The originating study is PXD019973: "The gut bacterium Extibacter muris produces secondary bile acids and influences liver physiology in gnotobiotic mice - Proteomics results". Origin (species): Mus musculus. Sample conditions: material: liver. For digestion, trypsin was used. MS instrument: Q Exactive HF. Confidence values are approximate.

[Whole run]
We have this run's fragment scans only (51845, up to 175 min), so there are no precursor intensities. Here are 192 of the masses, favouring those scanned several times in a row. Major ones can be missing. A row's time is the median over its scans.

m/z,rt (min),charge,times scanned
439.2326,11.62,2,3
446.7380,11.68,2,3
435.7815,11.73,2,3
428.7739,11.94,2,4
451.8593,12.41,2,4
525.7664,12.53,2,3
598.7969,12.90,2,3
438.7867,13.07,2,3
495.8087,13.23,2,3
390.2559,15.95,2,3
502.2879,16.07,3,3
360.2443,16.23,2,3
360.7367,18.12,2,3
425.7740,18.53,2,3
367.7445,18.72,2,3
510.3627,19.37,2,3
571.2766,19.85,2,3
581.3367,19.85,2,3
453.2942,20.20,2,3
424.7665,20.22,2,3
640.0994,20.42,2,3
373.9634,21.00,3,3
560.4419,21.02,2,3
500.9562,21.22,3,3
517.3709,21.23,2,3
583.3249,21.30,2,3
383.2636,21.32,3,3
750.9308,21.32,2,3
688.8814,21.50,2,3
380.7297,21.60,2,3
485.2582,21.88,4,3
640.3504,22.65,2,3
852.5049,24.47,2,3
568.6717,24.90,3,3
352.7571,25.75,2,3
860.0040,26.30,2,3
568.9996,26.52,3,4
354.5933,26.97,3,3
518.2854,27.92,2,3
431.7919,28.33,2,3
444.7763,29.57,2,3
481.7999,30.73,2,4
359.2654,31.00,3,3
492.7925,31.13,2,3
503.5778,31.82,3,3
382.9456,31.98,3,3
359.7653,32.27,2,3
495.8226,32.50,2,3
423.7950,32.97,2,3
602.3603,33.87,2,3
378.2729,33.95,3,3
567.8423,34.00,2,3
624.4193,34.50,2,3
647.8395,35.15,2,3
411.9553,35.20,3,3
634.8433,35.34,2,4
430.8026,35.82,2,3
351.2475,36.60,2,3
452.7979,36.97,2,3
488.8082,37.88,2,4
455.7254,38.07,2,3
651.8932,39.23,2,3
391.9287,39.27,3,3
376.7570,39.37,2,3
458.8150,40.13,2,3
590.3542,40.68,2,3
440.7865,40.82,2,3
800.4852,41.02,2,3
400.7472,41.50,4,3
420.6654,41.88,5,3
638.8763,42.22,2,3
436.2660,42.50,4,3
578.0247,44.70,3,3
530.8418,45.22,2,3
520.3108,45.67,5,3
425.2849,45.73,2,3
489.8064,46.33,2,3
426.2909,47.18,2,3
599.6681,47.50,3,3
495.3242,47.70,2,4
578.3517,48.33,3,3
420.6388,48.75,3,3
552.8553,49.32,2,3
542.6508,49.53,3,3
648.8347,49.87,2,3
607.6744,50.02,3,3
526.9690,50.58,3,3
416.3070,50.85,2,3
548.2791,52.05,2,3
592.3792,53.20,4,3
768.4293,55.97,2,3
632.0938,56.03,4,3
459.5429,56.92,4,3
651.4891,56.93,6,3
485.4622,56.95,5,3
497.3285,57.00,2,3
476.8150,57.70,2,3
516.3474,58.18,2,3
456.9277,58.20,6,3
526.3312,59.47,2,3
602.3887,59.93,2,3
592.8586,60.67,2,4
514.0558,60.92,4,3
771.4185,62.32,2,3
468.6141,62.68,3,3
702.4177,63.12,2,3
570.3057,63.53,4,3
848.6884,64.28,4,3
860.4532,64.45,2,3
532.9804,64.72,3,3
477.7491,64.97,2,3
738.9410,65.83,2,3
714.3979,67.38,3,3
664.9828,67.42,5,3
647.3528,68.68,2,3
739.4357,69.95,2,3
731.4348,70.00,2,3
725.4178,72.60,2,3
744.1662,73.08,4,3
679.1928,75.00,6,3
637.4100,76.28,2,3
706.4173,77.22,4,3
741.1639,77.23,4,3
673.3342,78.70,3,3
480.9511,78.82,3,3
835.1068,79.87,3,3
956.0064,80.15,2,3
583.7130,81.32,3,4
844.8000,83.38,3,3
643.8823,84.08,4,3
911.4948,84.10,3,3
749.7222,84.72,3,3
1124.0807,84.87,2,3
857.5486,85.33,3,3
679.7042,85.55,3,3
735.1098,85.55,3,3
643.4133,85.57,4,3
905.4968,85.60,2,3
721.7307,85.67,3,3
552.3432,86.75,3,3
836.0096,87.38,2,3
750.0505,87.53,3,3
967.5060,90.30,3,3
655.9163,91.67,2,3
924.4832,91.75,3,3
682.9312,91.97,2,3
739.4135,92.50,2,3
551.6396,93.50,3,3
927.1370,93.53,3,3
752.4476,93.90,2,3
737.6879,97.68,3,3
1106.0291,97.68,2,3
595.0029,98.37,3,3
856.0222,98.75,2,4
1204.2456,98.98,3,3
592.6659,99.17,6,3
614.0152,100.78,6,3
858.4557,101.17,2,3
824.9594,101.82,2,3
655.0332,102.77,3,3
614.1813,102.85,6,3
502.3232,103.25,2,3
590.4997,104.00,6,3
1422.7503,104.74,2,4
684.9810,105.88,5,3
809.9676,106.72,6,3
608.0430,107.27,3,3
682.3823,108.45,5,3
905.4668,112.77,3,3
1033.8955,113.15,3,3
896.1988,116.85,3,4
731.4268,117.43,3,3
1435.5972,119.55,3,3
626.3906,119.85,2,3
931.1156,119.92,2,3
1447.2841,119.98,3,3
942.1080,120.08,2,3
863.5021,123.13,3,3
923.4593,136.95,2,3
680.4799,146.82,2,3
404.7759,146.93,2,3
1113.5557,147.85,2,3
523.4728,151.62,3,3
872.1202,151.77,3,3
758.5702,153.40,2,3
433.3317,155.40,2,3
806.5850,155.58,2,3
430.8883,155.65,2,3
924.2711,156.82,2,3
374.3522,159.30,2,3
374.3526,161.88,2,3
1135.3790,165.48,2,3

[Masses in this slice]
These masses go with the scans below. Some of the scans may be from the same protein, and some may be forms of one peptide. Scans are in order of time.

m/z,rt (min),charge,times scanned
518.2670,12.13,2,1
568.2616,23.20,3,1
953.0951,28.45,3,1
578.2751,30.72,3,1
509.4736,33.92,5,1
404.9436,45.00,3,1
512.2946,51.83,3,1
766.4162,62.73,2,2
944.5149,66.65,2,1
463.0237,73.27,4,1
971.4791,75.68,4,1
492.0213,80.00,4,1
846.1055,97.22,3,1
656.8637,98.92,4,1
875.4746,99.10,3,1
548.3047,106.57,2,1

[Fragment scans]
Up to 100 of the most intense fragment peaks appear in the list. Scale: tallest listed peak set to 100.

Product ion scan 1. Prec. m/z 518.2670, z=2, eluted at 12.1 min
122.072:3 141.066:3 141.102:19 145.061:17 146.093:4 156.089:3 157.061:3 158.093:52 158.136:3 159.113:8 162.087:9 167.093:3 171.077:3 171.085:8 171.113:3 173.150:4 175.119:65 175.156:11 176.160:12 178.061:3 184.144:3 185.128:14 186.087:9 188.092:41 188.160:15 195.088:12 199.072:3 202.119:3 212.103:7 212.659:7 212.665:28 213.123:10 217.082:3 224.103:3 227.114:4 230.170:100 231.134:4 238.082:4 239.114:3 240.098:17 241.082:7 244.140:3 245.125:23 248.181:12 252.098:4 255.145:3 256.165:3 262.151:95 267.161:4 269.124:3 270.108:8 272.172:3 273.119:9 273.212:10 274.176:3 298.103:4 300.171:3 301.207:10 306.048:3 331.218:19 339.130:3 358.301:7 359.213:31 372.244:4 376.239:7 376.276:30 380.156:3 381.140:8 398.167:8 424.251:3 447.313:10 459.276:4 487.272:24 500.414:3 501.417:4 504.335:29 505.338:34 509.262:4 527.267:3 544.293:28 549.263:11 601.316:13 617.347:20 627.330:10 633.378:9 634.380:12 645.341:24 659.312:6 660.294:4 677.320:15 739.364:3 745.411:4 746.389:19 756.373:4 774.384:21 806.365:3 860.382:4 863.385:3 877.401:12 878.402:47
Ion assignments:
158.093: y1-NH3
175.119: y1
230.170: intact tag
244.140: y2-H2O
245.125: y2-NH3
262.151: y2
331.218: a1
359.213: b1
459.276: a2
487.272: b2
509.262: prec-H2O++
527.267: b3-NH3
544.293: b3
549.263: y5
617.347: a4
627.330: b4-H2O
645.341: b4
659.312: y6-H2O
660.294: y6-NH3
677.320: y6
746.389: a5
756.373: b5-H2O
774.384: b5
Candidates, best first: {"[TMT6plex]-EQGTESR": 0.98}
From: Lamina-associated polypeptide 2, isoforms beta/delta/epsilon/gamma (Tmpo, Q61029)

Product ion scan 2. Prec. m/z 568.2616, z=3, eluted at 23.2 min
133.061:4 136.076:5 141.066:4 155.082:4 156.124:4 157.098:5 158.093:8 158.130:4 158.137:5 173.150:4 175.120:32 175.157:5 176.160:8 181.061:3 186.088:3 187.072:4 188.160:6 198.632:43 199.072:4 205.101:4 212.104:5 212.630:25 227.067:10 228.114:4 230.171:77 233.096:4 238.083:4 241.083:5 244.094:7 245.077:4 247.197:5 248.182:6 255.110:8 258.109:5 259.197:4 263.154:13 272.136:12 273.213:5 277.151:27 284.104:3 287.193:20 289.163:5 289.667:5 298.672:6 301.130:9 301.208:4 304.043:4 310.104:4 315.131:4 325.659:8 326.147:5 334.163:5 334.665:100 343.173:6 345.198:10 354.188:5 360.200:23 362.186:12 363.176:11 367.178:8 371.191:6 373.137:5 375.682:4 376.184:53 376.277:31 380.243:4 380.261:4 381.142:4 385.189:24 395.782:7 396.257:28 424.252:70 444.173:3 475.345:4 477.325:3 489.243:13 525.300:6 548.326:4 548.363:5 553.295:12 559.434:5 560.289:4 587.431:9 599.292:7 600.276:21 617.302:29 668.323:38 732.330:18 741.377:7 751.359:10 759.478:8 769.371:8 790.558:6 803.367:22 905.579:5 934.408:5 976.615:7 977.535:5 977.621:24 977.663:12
Ion assignments:
158.093: y1-NH3
175.120: y1
186.088: AN internal
187.072: AD internal
205.101: TM-CO internal
212.630: b2++
227.067: ED-H2O internal
230.171: intact tag
233.096: TM internal
244.094: DQ internal
245.077: ED internal
258.109: QE internal
259.197: a1
272.136: y2-NH3
277.151: b3++
287.193: b1
289.163: y2
315.131: ADQ internal
325.659: b4-H2O++
334.665: b4++
343.173: y3-NH3
360.200: y3
373.137: DQE internal
376.184: b5-H2O++
385.189: b5++
396.257: a2
424.252: b2
444.173: ADQE internal
489.243: y4
525.300: a3
553.295: b3
599.292: y5-H2O
600.276: y5-NH3
617.302: y5
668.323: b4
732.330: y6
741.377: a5
751.359: b5-H2O
769.371: b5
803.367: y7
934.408: y8
Candidates, best first: {"[TMT6plex]-GHEDTMADQEANR": 0.99}
From: a variant or close relative of Serum amyloid A-1 protein (Saa1, P05366)

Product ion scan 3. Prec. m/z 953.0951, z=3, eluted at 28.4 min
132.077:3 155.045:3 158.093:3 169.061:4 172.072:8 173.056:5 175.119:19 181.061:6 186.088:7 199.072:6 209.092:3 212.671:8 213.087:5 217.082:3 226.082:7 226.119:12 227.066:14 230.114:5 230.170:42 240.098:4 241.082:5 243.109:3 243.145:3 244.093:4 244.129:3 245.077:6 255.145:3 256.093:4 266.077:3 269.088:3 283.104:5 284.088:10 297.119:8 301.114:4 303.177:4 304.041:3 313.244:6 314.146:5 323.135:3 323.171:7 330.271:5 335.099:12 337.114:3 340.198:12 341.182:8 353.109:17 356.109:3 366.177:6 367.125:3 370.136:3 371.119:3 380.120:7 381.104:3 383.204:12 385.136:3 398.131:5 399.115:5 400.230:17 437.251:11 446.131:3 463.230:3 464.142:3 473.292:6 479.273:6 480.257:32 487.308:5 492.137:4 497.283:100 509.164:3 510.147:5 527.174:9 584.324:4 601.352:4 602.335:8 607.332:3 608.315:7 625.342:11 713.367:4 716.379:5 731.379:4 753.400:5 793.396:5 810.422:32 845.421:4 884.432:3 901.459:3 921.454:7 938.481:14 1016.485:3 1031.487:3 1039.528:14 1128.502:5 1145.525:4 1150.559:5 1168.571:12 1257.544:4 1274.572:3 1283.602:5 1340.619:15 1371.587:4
Ion assignments: no ion series assigned
Candidates, best first: not identified

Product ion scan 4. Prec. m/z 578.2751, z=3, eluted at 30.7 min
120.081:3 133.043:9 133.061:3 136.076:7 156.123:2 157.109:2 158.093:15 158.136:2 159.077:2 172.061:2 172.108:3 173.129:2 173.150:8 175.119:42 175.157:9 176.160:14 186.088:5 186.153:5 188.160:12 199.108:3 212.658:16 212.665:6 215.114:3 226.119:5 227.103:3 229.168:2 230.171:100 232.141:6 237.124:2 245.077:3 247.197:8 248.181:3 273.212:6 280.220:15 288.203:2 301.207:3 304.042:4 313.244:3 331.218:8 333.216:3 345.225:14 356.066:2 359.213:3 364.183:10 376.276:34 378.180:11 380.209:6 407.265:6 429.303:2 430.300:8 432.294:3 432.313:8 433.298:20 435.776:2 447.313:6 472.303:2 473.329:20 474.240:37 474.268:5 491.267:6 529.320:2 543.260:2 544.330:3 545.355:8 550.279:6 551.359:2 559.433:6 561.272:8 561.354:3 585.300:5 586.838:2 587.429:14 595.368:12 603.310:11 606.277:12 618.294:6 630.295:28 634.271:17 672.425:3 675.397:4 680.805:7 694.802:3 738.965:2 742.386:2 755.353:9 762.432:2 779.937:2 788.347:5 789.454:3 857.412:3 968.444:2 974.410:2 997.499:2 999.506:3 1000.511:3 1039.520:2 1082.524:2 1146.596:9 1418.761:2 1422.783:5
Ion assignments:
133.043: immonium C(cam)
157.109: y1-H2O
158.093: y1-NH3
175.119: y1
215.114: y2-NH3
230.171: intact tag
232.141: y2
331.218: a1
345.225: y3
359.213: b1
380.209: y6++
474.240: b2
474.268: y4
550.279: y9++
585.300: y5-H2O
603.310: y5
606.277: a3
630.295: y10++
634.271: b3
694.802: b9++
742.386: y6-NH3
857.412: y7-NH3
974.410: b6
1082.524: y9-NH3
Candidates, best first: {"[TMT6plex]-EDC[Carbamidomethyl]PQDREELGR": 0.99}
From: FAD-linked sulfhydryl oxidase ALR (Gfer, P56213)

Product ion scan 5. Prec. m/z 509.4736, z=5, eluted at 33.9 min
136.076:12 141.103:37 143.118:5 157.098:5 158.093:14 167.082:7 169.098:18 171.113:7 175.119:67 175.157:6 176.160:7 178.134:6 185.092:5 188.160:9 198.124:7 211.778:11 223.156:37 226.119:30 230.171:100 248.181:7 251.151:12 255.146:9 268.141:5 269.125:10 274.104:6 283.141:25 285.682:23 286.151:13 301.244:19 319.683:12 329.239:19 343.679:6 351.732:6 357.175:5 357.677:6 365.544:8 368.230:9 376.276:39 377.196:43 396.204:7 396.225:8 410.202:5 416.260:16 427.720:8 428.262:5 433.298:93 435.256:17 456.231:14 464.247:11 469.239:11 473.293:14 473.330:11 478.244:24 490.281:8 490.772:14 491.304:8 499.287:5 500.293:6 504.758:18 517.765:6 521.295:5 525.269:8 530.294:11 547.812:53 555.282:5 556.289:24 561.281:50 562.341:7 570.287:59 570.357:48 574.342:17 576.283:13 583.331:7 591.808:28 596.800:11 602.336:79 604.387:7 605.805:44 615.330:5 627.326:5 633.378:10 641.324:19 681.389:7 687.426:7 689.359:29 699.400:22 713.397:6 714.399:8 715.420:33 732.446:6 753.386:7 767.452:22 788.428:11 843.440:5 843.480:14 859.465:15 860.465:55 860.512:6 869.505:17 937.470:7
Ion assignments:
230.171: intact tag
283.141: PQG internal
285.682: y3++
319.683: b3++
357.175: TP[Oxidation]AA internal
365.544: y8+++
376.276: y1
377.196: b4++
396.225: PQGL internal
427.720: b5++
433.298: y2
435.256: y6++
469.239: b6-H2O++
478.244: b6++
490.281: y7-H2O++
490.772: y7-NH3++
499.287: y7++
525.269: PQGLE internal
530.294: y14+++
547.812: y8++
561.281: b8-H2O++
570.287: b8++
570.357: y3
583.331: y9++
596.800: b9-H2O++
605.805: b9++
641.324: b10++
681.389: y4-H2O
699.400: y4
753.386: b4
869.505: y6
937.470: b6-H2O
Candidates, best first: {"[TMT6plex]-HRDDTTP[Oxidation]AAAPAPQGLEHGK[TMT6plex]": 0.75}
From: FAD-linked sulfhydryl oxidase ALR (Gfer, P56213), if the peptide is right

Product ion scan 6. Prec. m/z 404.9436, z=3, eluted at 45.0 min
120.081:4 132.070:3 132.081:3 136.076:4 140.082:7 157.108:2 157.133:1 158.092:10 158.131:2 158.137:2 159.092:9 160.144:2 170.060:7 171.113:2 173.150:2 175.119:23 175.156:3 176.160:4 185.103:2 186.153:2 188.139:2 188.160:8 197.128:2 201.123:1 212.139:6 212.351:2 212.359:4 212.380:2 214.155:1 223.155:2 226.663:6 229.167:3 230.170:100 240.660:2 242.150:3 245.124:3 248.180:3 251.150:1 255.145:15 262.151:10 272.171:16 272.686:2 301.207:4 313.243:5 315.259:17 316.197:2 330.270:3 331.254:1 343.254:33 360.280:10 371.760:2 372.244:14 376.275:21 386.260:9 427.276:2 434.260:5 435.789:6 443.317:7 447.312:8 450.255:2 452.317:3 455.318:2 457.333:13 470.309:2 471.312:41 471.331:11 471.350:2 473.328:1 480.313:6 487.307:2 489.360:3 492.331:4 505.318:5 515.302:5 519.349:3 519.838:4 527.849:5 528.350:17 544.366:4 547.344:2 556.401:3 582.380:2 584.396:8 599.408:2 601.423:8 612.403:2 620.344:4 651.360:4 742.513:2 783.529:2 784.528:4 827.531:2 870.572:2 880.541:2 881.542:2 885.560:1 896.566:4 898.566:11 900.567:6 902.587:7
Ion assignments:
157.108: y1-H2O
158.092: y1-NH3
175.119: y1
230.170: intact tag
242.150: GAI internal
315.259: a1
343.254: b1
371.760: y4++
427.276: y6-NH3++
435.789: y6++
443.317: a3
471.312: b3
556.401: a4
584.396: b4
612.403: y3-NH3
742.513: y4
870.572: y6
Candidates, best first: {"[TMT6plex]-LGAIPK[TMT6plex]R": 0.70, "[TMT6plex]-LGAIK[TMT6plex]PR": 0.10}
From: Sacsin (Sacs, Q9JLC8), if the peptide is right

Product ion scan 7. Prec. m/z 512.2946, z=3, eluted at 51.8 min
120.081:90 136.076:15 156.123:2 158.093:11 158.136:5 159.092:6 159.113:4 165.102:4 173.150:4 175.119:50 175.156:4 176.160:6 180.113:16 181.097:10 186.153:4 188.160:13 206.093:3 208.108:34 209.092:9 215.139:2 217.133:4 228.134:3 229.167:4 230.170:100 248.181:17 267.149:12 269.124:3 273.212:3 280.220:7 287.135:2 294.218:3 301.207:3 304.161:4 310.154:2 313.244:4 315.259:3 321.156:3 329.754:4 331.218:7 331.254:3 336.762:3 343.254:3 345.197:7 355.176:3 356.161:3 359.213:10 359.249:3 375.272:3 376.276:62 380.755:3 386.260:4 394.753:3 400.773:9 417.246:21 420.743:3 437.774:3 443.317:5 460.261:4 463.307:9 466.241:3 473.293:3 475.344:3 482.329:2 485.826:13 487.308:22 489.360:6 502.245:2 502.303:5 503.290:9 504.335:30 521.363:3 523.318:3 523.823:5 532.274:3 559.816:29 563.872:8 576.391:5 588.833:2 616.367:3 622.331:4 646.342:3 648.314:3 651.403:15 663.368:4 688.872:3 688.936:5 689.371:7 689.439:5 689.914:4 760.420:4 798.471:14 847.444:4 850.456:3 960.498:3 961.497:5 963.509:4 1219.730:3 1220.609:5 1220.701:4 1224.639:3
Ion assignments:
158.093: y1-NH3
159.092: immonium W
175.119: y1
230.170: intact tag
287.135: y2-NH3
304.161: y2
331.218: a1
359.213: b1
417.246: y3
460.261: b2
502.303: b4++
532.274: y4
559.816: b5++
588.833: y7++
646.342: b3
Candidates, best first: {"[TMT6plex]-ETWK[TMT6plex]DIER": 0.99}
From: Thiol S-methyltransferase TMT1B (Tmt1b, Q9DD20)

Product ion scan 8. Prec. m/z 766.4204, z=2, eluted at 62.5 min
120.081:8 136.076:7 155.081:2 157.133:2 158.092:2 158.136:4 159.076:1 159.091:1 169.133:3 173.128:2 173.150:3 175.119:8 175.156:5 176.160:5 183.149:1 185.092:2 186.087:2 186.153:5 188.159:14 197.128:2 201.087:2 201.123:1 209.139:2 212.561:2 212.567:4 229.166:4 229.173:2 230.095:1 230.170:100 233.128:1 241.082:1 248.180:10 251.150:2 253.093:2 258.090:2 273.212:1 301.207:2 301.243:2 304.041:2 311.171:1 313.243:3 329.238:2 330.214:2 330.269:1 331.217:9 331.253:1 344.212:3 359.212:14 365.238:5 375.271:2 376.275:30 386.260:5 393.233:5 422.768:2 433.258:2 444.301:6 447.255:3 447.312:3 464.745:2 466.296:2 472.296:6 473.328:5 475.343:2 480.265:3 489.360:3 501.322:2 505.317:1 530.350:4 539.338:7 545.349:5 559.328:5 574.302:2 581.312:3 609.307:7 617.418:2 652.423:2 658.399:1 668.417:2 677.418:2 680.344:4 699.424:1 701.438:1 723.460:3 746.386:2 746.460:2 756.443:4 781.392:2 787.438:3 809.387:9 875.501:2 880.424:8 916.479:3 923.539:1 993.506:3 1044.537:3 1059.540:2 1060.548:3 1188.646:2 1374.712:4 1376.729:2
Ion assignments:
136.076: immonium Y
230.170: intact tag
365.238: a1
376.275: y1
393.233: b1
480.265: b2
539.338: y2
581.312: a3
609.307: b3
652.423: y3
680.344: b4
723.460: y4
781.392: a5
809.387: b5
880.424: b6
923.539: y6
993.506: b7
Candidates, best first: {"[TMT6plex]-YSEAEALYK[TMT6plex]": 0.90}
From: Kinesin light chain 4 (Klc4, Q9DBS5)

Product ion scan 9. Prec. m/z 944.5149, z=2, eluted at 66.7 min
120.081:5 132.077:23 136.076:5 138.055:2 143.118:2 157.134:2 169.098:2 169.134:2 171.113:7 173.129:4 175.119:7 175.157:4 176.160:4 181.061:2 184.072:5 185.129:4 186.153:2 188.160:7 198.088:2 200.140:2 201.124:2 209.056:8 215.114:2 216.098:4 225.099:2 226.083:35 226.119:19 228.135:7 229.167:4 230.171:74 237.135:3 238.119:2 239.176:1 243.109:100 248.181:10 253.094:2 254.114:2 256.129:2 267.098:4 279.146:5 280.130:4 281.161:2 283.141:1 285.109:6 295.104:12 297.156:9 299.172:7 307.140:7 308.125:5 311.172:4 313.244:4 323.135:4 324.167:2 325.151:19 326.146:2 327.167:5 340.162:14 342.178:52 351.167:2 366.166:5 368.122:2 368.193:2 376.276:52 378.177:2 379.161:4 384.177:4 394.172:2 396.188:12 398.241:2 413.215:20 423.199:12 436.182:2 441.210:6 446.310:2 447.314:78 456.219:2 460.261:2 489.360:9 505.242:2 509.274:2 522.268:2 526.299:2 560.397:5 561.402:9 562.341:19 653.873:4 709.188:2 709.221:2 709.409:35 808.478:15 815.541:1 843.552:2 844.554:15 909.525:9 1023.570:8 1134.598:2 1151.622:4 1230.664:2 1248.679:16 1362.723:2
Ion assignments:
120.081: immonium F
143.118: VA-CO internal
157.134: AL-CO internal
171.113: VA internal
173.129: TV-CO internal
185.129: AL internal
198.088: NT-H2O internal
200.140: QV-CO internal
201.124: TV internal
215.114: a2
216.098: NT internal
225.099: b2-H2O
226.083: b2-NH3
226.119: PQ internal
228.135: QV internal
230.171: intact tag
243.109: b2
299.172: QVA internal
324.167: b3-H2O
325.151: b3-NH3
340.162: NPQ internal
342.178: b3
376.276: y1
396.188: b4-NH3
398.241: VALN internal
413.215: b4
441.210: PQNT internal
447.314: y2
509.274: b5-NH3
526.299: b5
562.341: y3
709.409: y4
808.478: y5
909.525: y6
1023.570: y7
1134.598: y8-NH3
1151.622: y8
1230.664: y9-H2O
1248.679: y9
1362.723: y10
Candidates, best first: {"NQVALNPQNTVFDAK[TMT6plex]": 0.99}
From: Heat shock 70 kDa protein 1A (Hspa1a, Q61696) (or a close relative)

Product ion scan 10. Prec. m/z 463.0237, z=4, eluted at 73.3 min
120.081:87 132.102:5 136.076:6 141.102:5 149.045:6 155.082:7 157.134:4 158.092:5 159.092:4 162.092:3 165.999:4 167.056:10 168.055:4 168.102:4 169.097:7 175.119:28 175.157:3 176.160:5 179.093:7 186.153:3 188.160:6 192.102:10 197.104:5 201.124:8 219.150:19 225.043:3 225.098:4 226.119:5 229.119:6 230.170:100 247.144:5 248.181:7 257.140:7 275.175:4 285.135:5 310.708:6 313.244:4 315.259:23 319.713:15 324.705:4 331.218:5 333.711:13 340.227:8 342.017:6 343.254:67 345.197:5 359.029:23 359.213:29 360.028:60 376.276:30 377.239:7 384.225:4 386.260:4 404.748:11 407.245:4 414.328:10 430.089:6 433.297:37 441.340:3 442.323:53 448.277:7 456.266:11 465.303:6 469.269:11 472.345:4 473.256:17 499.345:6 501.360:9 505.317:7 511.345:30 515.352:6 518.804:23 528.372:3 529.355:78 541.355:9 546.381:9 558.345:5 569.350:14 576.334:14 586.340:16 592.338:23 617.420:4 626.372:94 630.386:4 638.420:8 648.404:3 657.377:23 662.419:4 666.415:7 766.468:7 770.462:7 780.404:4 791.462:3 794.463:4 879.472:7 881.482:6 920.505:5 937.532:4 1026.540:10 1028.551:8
Ion assignments:
120.081: immonium F
158.092: y1-NH3
175.119: y1
230.170: intact tag
315.259: a1
324.705: b4-H2O++
333.711: b4++
340.227: y3++
343.254: b1
404.748: y4++
407.245: b5++
414.328: a2
442.323: b2
469.269: y5++
501.360: a3
511.345: b3-H2O
515.352: y2-NH3
518.804: y6++
529.355: b3
592.338: y7++
638.420: a4
648.404: b4-H2O
662.419: y3-NH3
666.415: b4
791.462: y4-NH3
920.505: y5-NH3
937.532: y5
Candidates, best first: {"[TMT6plex]-LVSHFVEEFK[TMT6plex]R": 0.99}
From: Heat shock 70 kDa protein 1A (Hspa1a, Q61696) (or a close relative)

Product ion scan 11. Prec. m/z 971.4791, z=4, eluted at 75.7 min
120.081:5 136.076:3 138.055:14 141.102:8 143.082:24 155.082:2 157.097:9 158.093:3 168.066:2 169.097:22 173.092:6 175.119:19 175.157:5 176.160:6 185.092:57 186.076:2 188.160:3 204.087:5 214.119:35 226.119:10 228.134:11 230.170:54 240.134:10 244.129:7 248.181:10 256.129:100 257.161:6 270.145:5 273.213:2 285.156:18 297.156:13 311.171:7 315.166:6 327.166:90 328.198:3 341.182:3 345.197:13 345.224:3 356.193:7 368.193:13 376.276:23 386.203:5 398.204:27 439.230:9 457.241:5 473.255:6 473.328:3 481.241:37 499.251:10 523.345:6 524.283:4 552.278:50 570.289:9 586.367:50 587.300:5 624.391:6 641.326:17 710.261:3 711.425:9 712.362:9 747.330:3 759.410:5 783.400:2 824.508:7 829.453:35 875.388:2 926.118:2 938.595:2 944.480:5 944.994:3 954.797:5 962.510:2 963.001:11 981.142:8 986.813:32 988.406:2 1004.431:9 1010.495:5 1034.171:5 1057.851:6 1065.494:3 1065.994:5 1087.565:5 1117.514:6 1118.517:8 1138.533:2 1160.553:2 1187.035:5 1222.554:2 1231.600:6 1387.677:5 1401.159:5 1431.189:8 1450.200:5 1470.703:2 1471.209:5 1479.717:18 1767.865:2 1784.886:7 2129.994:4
Ion assignments:
141.102: AP-CO internal
143.082: AA internal
155.082: AT-H2O internal
157.097: a2
158.093: y1-NH3
169.097: AP internal
173.092: AT internal
175.119: y1
185.092: b2
214.119: AAA internal
226.119: AAT-H2O internal
228.134: a3
230.170: intact tag
240.134: AAP internal
244.129: AAT internal
256.129: b3
285.156: AAAA internal
311.171: AAAP internal
315.166: AAAT internal
327.166: b4
328.198: y3-NH3
345.224: y3
398.204: b5
481.241: b6-H2O
499.251: b6
552.278: b7-H2O
570.289: b7
586.367: y5
641.326: b8
712.362: b9
759.410: y11++
783.400: b10
829.453: y7
944.480: y8
944.994: y14++
986.813: y26+++
1010.495: y27+++
1034.171: y28+++
1057.851: y29+++
1087.565: y16++
1160.553: y10
1387.677: y24++
1431.189: y25++
1470.703: y26-H2O++
1471.209: y26-NH3++
1479.717: y26++
Candidates, best first: {"[Acetyl]-AAAAATAAAAAAPSGGGGGGEEERLEEK[TMT6plex]SEDQDLQGLR": 0.99}
From: Isoform B of Methyl-CpG-binding protein 2 (Mecp2, Q9Z2D6-2) (or a close relative)

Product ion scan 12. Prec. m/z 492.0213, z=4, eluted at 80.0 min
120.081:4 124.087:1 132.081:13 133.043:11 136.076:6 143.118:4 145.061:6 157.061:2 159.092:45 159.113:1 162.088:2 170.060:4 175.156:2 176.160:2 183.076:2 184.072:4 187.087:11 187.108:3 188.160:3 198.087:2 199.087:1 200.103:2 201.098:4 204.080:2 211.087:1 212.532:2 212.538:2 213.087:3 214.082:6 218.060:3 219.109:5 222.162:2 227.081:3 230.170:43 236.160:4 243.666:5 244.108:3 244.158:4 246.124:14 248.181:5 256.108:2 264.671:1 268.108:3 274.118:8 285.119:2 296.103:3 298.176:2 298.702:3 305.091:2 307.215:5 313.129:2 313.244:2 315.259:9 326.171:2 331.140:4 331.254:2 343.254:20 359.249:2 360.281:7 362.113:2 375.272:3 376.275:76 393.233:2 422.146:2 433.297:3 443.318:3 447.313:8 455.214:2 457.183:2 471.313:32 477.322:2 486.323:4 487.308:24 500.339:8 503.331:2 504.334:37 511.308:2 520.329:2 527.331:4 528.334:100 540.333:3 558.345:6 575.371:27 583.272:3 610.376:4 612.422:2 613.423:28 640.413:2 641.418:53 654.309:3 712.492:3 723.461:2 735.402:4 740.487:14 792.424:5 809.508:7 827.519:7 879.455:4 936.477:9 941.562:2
Ion assignments: no ion series assigned
Candidates, best first: unassigned

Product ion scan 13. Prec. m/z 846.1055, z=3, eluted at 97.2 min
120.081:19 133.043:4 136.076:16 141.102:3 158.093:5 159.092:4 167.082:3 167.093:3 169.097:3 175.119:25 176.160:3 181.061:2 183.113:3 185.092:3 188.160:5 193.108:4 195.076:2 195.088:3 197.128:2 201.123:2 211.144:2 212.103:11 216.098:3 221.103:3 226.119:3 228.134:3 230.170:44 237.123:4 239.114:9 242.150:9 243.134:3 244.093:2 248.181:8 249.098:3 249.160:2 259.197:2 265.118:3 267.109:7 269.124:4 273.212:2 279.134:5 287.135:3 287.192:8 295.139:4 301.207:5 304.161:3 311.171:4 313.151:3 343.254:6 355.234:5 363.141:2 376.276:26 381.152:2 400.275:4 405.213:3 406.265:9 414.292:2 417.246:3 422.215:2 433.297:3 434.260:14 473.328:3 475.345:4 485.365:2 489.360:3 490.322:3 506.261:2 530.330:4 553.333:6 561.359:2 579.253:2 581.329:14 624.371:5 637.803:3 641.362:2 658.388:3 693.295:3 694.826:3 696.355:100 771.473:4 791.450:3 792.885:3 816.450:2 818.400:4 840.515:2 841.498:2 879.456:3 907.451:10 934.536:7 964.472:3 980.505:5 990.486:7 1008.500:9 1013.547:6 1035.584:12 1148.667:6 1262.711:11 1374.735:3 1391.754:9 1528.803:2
Ion assignments:
120.081: immonium F
136.076: immonium Y
158.093: y1-NH3
175.119: y1
212.103: PN internal
216.098: NT internal
221.103: TH-H2O internal
228.134: NL internal
230.170: intact tag
237.123: TY-CO internal
239.114: TH internal
242.150: LQ internal
243.134: LE internal
244.093: EN internal
249.098: HE-H2O internal
259.197: a1
265.118: TY internal
267.109: HE internal
287.135: y2-NH3
287.192: b1
295.139: PNT-H2O internal
304.161: y2
313.151: PNT internal
355.234: LQL internal
363.141: HEN-H2O internal
381.152: HEN internal
405.213: YLQ internal
406.265: a2
417.246: y3
434.260: b2
506.261: TYLQ internal
530.330: y4
553.333: a3
579.253: PNTHE internal
581.329: b3
637.803: b9++
641.362: y5-NH3
658.388: y5
693.295: PNTHEN internal
694.826: b10++
696.355: b4
771.473: y6
792.885: b12-H2O++
879.456: a6
907.451: b6
934.536: y7
980.505: a7
990.486: b7-H2O
1008.500: b7
1035.584: y8
1148.667: y9
1262.711: y10
1374.735: y11-NH3
1391.754: y11
1528.803: y12
Candidates, best first: {"[TMT6plex]-GFFDPNTHENLTYLQLLER": 0.99}
From: Epiplakin (Eppk1, Q8R0W0) (or a close relative)

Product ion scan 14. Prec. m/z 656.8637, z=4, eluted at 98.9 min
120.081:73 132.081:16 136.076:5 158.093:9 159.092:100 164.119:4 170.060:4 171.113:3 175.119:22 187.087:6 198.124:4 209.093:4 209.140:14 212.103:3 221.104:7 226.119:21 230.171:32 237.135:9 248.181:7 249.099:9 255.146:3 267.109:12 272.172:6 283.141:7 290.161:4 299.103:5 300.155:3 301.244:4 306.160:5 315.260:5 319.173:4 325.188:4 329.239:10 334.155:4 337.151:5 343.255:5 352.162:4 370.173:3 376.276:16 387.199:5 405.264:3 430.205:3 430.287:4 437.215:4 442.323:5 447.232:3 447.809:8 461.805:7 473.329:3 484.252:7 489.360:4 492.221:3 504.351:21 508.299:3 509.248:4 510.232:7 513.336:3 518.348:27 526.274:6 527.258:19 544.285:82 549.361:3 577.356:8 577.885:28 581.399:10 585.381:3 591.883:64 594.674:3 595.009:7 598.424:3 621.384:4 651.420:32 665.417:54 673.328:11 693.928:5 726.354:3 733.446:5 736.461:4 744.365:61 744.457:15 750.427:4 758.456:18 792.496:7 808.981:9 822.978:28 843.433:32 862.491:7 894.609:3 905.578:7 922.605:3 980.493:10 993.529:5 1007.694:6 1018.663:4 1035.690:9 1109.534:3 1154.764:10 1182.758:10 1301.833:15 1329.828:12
Ion assignments:
120.081: immonium F
158.093: y1-NH3
159.092: immonium W
171.113: GL internal
175.119: y1
198.124: PQ-CO internal
209.140: HV-CO internal
212.103: PGG internal
226.119: PQ internal
230.171: intact tag
237.135: HV internal
249.099: EH-H2O internal
267.109: EH internal
283.141: PQG internal
300.155: VAE internal
301.244: a1
306.160: FW-CO internal
319.173: y3
325.188: PGGL internal
329.239: b1
334.155: FW internal
370.173: PQGS internal
405.264: b6++
430.205: y4-NH3
437.215: EHVA internal
442.323: b2
447.232: y4
461.805: b7++
518.348: b8++
526.274: y5-H2O
527.258: y5-NH3
544.285: y5
581.399: b3-NH3
591.883: b9++
594.674: b13+++
595.009: b13+++ M+1
598.424: b3
665.417: b10++
673.328: y6
726.354: y7-H2O
744.365: y7
758.456: b11++
792.496: b6-NH3
822.978: b12++
843.433: y8
894.609: a7
905.578: b7-NH3
922.605: b7
980.493: y9
1007.694: a8
1018.663: b8-NH3
1035.690: b8
1109.534: y10
1154.764: a9
1182.758: b9
1301.833: a10
1329.828: b10
Candidates, best first: {"[TMT6plex]-VLRPGGLLFFWEHVAEPQGSR": 0.99}
From: Thiol S-methyltransferase TMT1B (Tmt1b, Q9DD20)

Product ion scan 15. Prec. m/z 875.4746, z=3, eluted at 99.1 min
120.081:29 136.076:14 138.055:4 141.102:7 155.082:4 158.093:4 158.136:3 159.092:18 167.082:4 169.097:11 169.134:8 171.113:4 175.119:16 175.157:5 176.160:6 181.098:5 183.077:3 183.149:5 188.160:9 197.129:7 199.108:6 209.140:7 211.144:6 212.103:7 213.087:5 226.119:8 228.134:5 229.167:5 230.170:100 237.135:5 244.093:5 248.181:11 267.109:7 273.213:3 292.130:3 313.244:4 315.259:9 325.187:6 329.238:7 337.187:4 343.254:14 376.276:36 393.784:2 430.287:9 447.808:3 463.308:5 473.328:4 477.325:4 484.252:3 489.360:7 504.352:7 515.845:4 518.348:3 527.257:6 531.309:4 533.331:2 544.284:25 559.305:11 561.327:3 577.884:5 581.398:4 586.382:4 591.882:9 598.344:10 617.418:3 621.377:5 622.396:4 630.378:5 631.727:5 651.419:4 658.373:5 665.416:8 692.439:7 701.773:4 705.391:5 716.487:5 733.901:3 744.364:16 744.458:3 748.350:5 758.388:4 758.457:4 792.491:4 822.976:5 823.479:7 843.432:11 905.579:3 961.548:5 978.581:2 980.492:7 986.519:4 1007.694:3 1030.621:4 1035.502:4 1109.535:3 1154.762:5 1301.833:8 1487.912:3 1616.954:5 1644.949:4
The same neutral mass as scan 14, at another charge and at about the same time. Shared peaks include scan 14's b11++, b12++, y1, y5, y7, y8, y9 and y10.
Ion assignments:
120.081: immonium F
158.093: y1-NH3
159.092: immonium W
175.119: y1
212.103: PGG internal
228.134: GGL internal
230.170: intact tag
325.187: PGGL internal
329.238: b1
518.348: b8++
527.257: y5-NH3
544.284: y5
581.398: b3-NH3
591.882: b9++
665.416: b10++
744.364: y7
758.457: b11++
792.491: b6-NH3
822.976: b12++
823.479: b12++ M+1
843.432: y8
905.579: b7-NH3
980.492: y9
1109.535: y10
1616.954: a12
1644.949: b12
Candidates, best first: {"[TMT6plex]-VLRPGGLLFFWEHVAEPQGSR": 0.90}
From: Thiol S-methyltransferase TMT1B (Tmt1b, Q9DD20)

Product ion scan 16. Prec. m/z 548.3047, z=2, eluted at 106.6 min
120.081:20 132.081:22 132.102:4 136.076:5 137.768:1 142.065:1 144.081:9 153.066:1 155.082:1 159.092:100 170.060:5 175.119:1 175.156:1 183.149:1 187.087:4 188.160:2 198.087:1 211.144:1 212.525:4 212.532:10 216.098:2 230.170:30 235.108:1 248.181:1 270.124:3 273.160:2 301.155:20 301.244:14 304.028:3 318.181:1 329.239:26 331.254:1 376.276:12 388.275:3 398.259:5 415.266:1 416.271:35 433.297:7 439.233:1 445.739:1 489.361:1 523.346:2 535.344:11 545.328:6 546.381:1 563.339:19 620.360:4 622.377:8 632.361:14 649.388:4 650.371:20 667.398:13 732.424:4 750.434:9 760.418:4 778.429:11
Ion assignments:
120.081: immonium F
132.102: y1
159.092: immonium W
198.087: SQ-H2O internal
216.098: SQ internal
230.170: intact tag
235.108: SF internal
301.244: a1
318.181: y2
329.239: b1
388.275: a2
398.259: b2-H2O
416.271: b2
535.344: a3
545.328: b3-H2O
563.339: b3
622.377: a4
632.361: b4-H2O
650.371: b4
750.434: a5
760.418: b5-H2O
778.429: b5
Candidates, best first: {"[TMT6plex]-VSFSQWL": 0.99}
From: FAD-linked sulfhydryl oxidase ALR (Gfer, P56213)

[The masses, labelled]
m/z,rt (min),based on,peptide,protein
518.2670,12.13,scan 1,[TMT6plex]-EQGTESR,Tmpo
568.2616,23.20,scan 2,[TMT6plex]-GHEDTMADQEANR,a variant or close relative of Saa1
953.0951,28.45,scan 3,unknown,-
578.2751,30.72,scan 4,[TMT6plex]-EDC[Carbamidomethyl]PQDREELGR,Gfer
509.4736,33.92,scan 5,[TMT6plex]-HRDDTTP[Oxidation]AAAPAPQGLEHGK[TMT6plex] (uncertain),"Gfer, if the peptide is right"
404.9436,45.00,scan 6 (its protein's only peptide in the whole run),[TMT6plex]-LGAIPK[TMT6plex]R (uncertain),"Sacs, if the peptide is right (rests on one peptide)"
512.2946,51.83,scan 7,[TMT6plex]-ETWK[TMT6plex]DIER,Tmt1b
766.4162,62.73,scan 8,[TMT6plex]-YSEAEALYK[TMT6plex],Klc4
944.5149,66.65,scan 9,NQVALNPQNTVFDAK[TMT6plex],Hspa1a (or a close relative)
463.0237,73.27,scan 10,[TMT6plex]-LVSHFVEEFK[TMT6plex]R,Hspa1a (or a close relative)
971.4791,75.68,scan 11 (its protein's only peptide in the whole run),[Acetyl]-AAAAATAAAAAAPSGGGGGGEEERLEEK[TMT6plex]SEDQDLQGLR,Mecp2 (or a close relative) (rests on one peptide)
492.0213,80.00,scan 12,unknown,-
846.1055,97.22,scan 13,[TMT6plex]-GFFDPNTHENLTYLQLLER,Eppk1 (or a close relative)
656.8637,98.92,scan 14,[TMT6plex]-VLRPGGLLFFWEHVAEPQGSR,Tmt1b
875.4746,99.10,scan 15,[TMT6plex]-VLRPGGLLFFWEHVAEPQGSR,Tmt1b
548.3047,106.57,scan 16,[TMT6plex]-VSFSQWL,Gfer

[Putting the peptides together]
- Scans 4 and 16: 2 peptides of FAD-linked sulfhydryl oxidase ALR (Gfer, P56213). These scans cover residues 86-97 and 157-163 of its 198 residues. Scan 5 may belong here too.
- Scans 7, 14 and 15: 2 peptides of Thiol S-methyltransferase TMT1B (Tmt1b, Q9DD20). These scans cover residues 163-183 and 207-214 of its 244 residues.
- Scans 9 and 10: 2 peptides of Heat shock 70 kDa protein 1A (Hspa1a, Q61696). These scans cover residues 57-71 and 237-247 of its 641 residues. Each could also come from a close relative.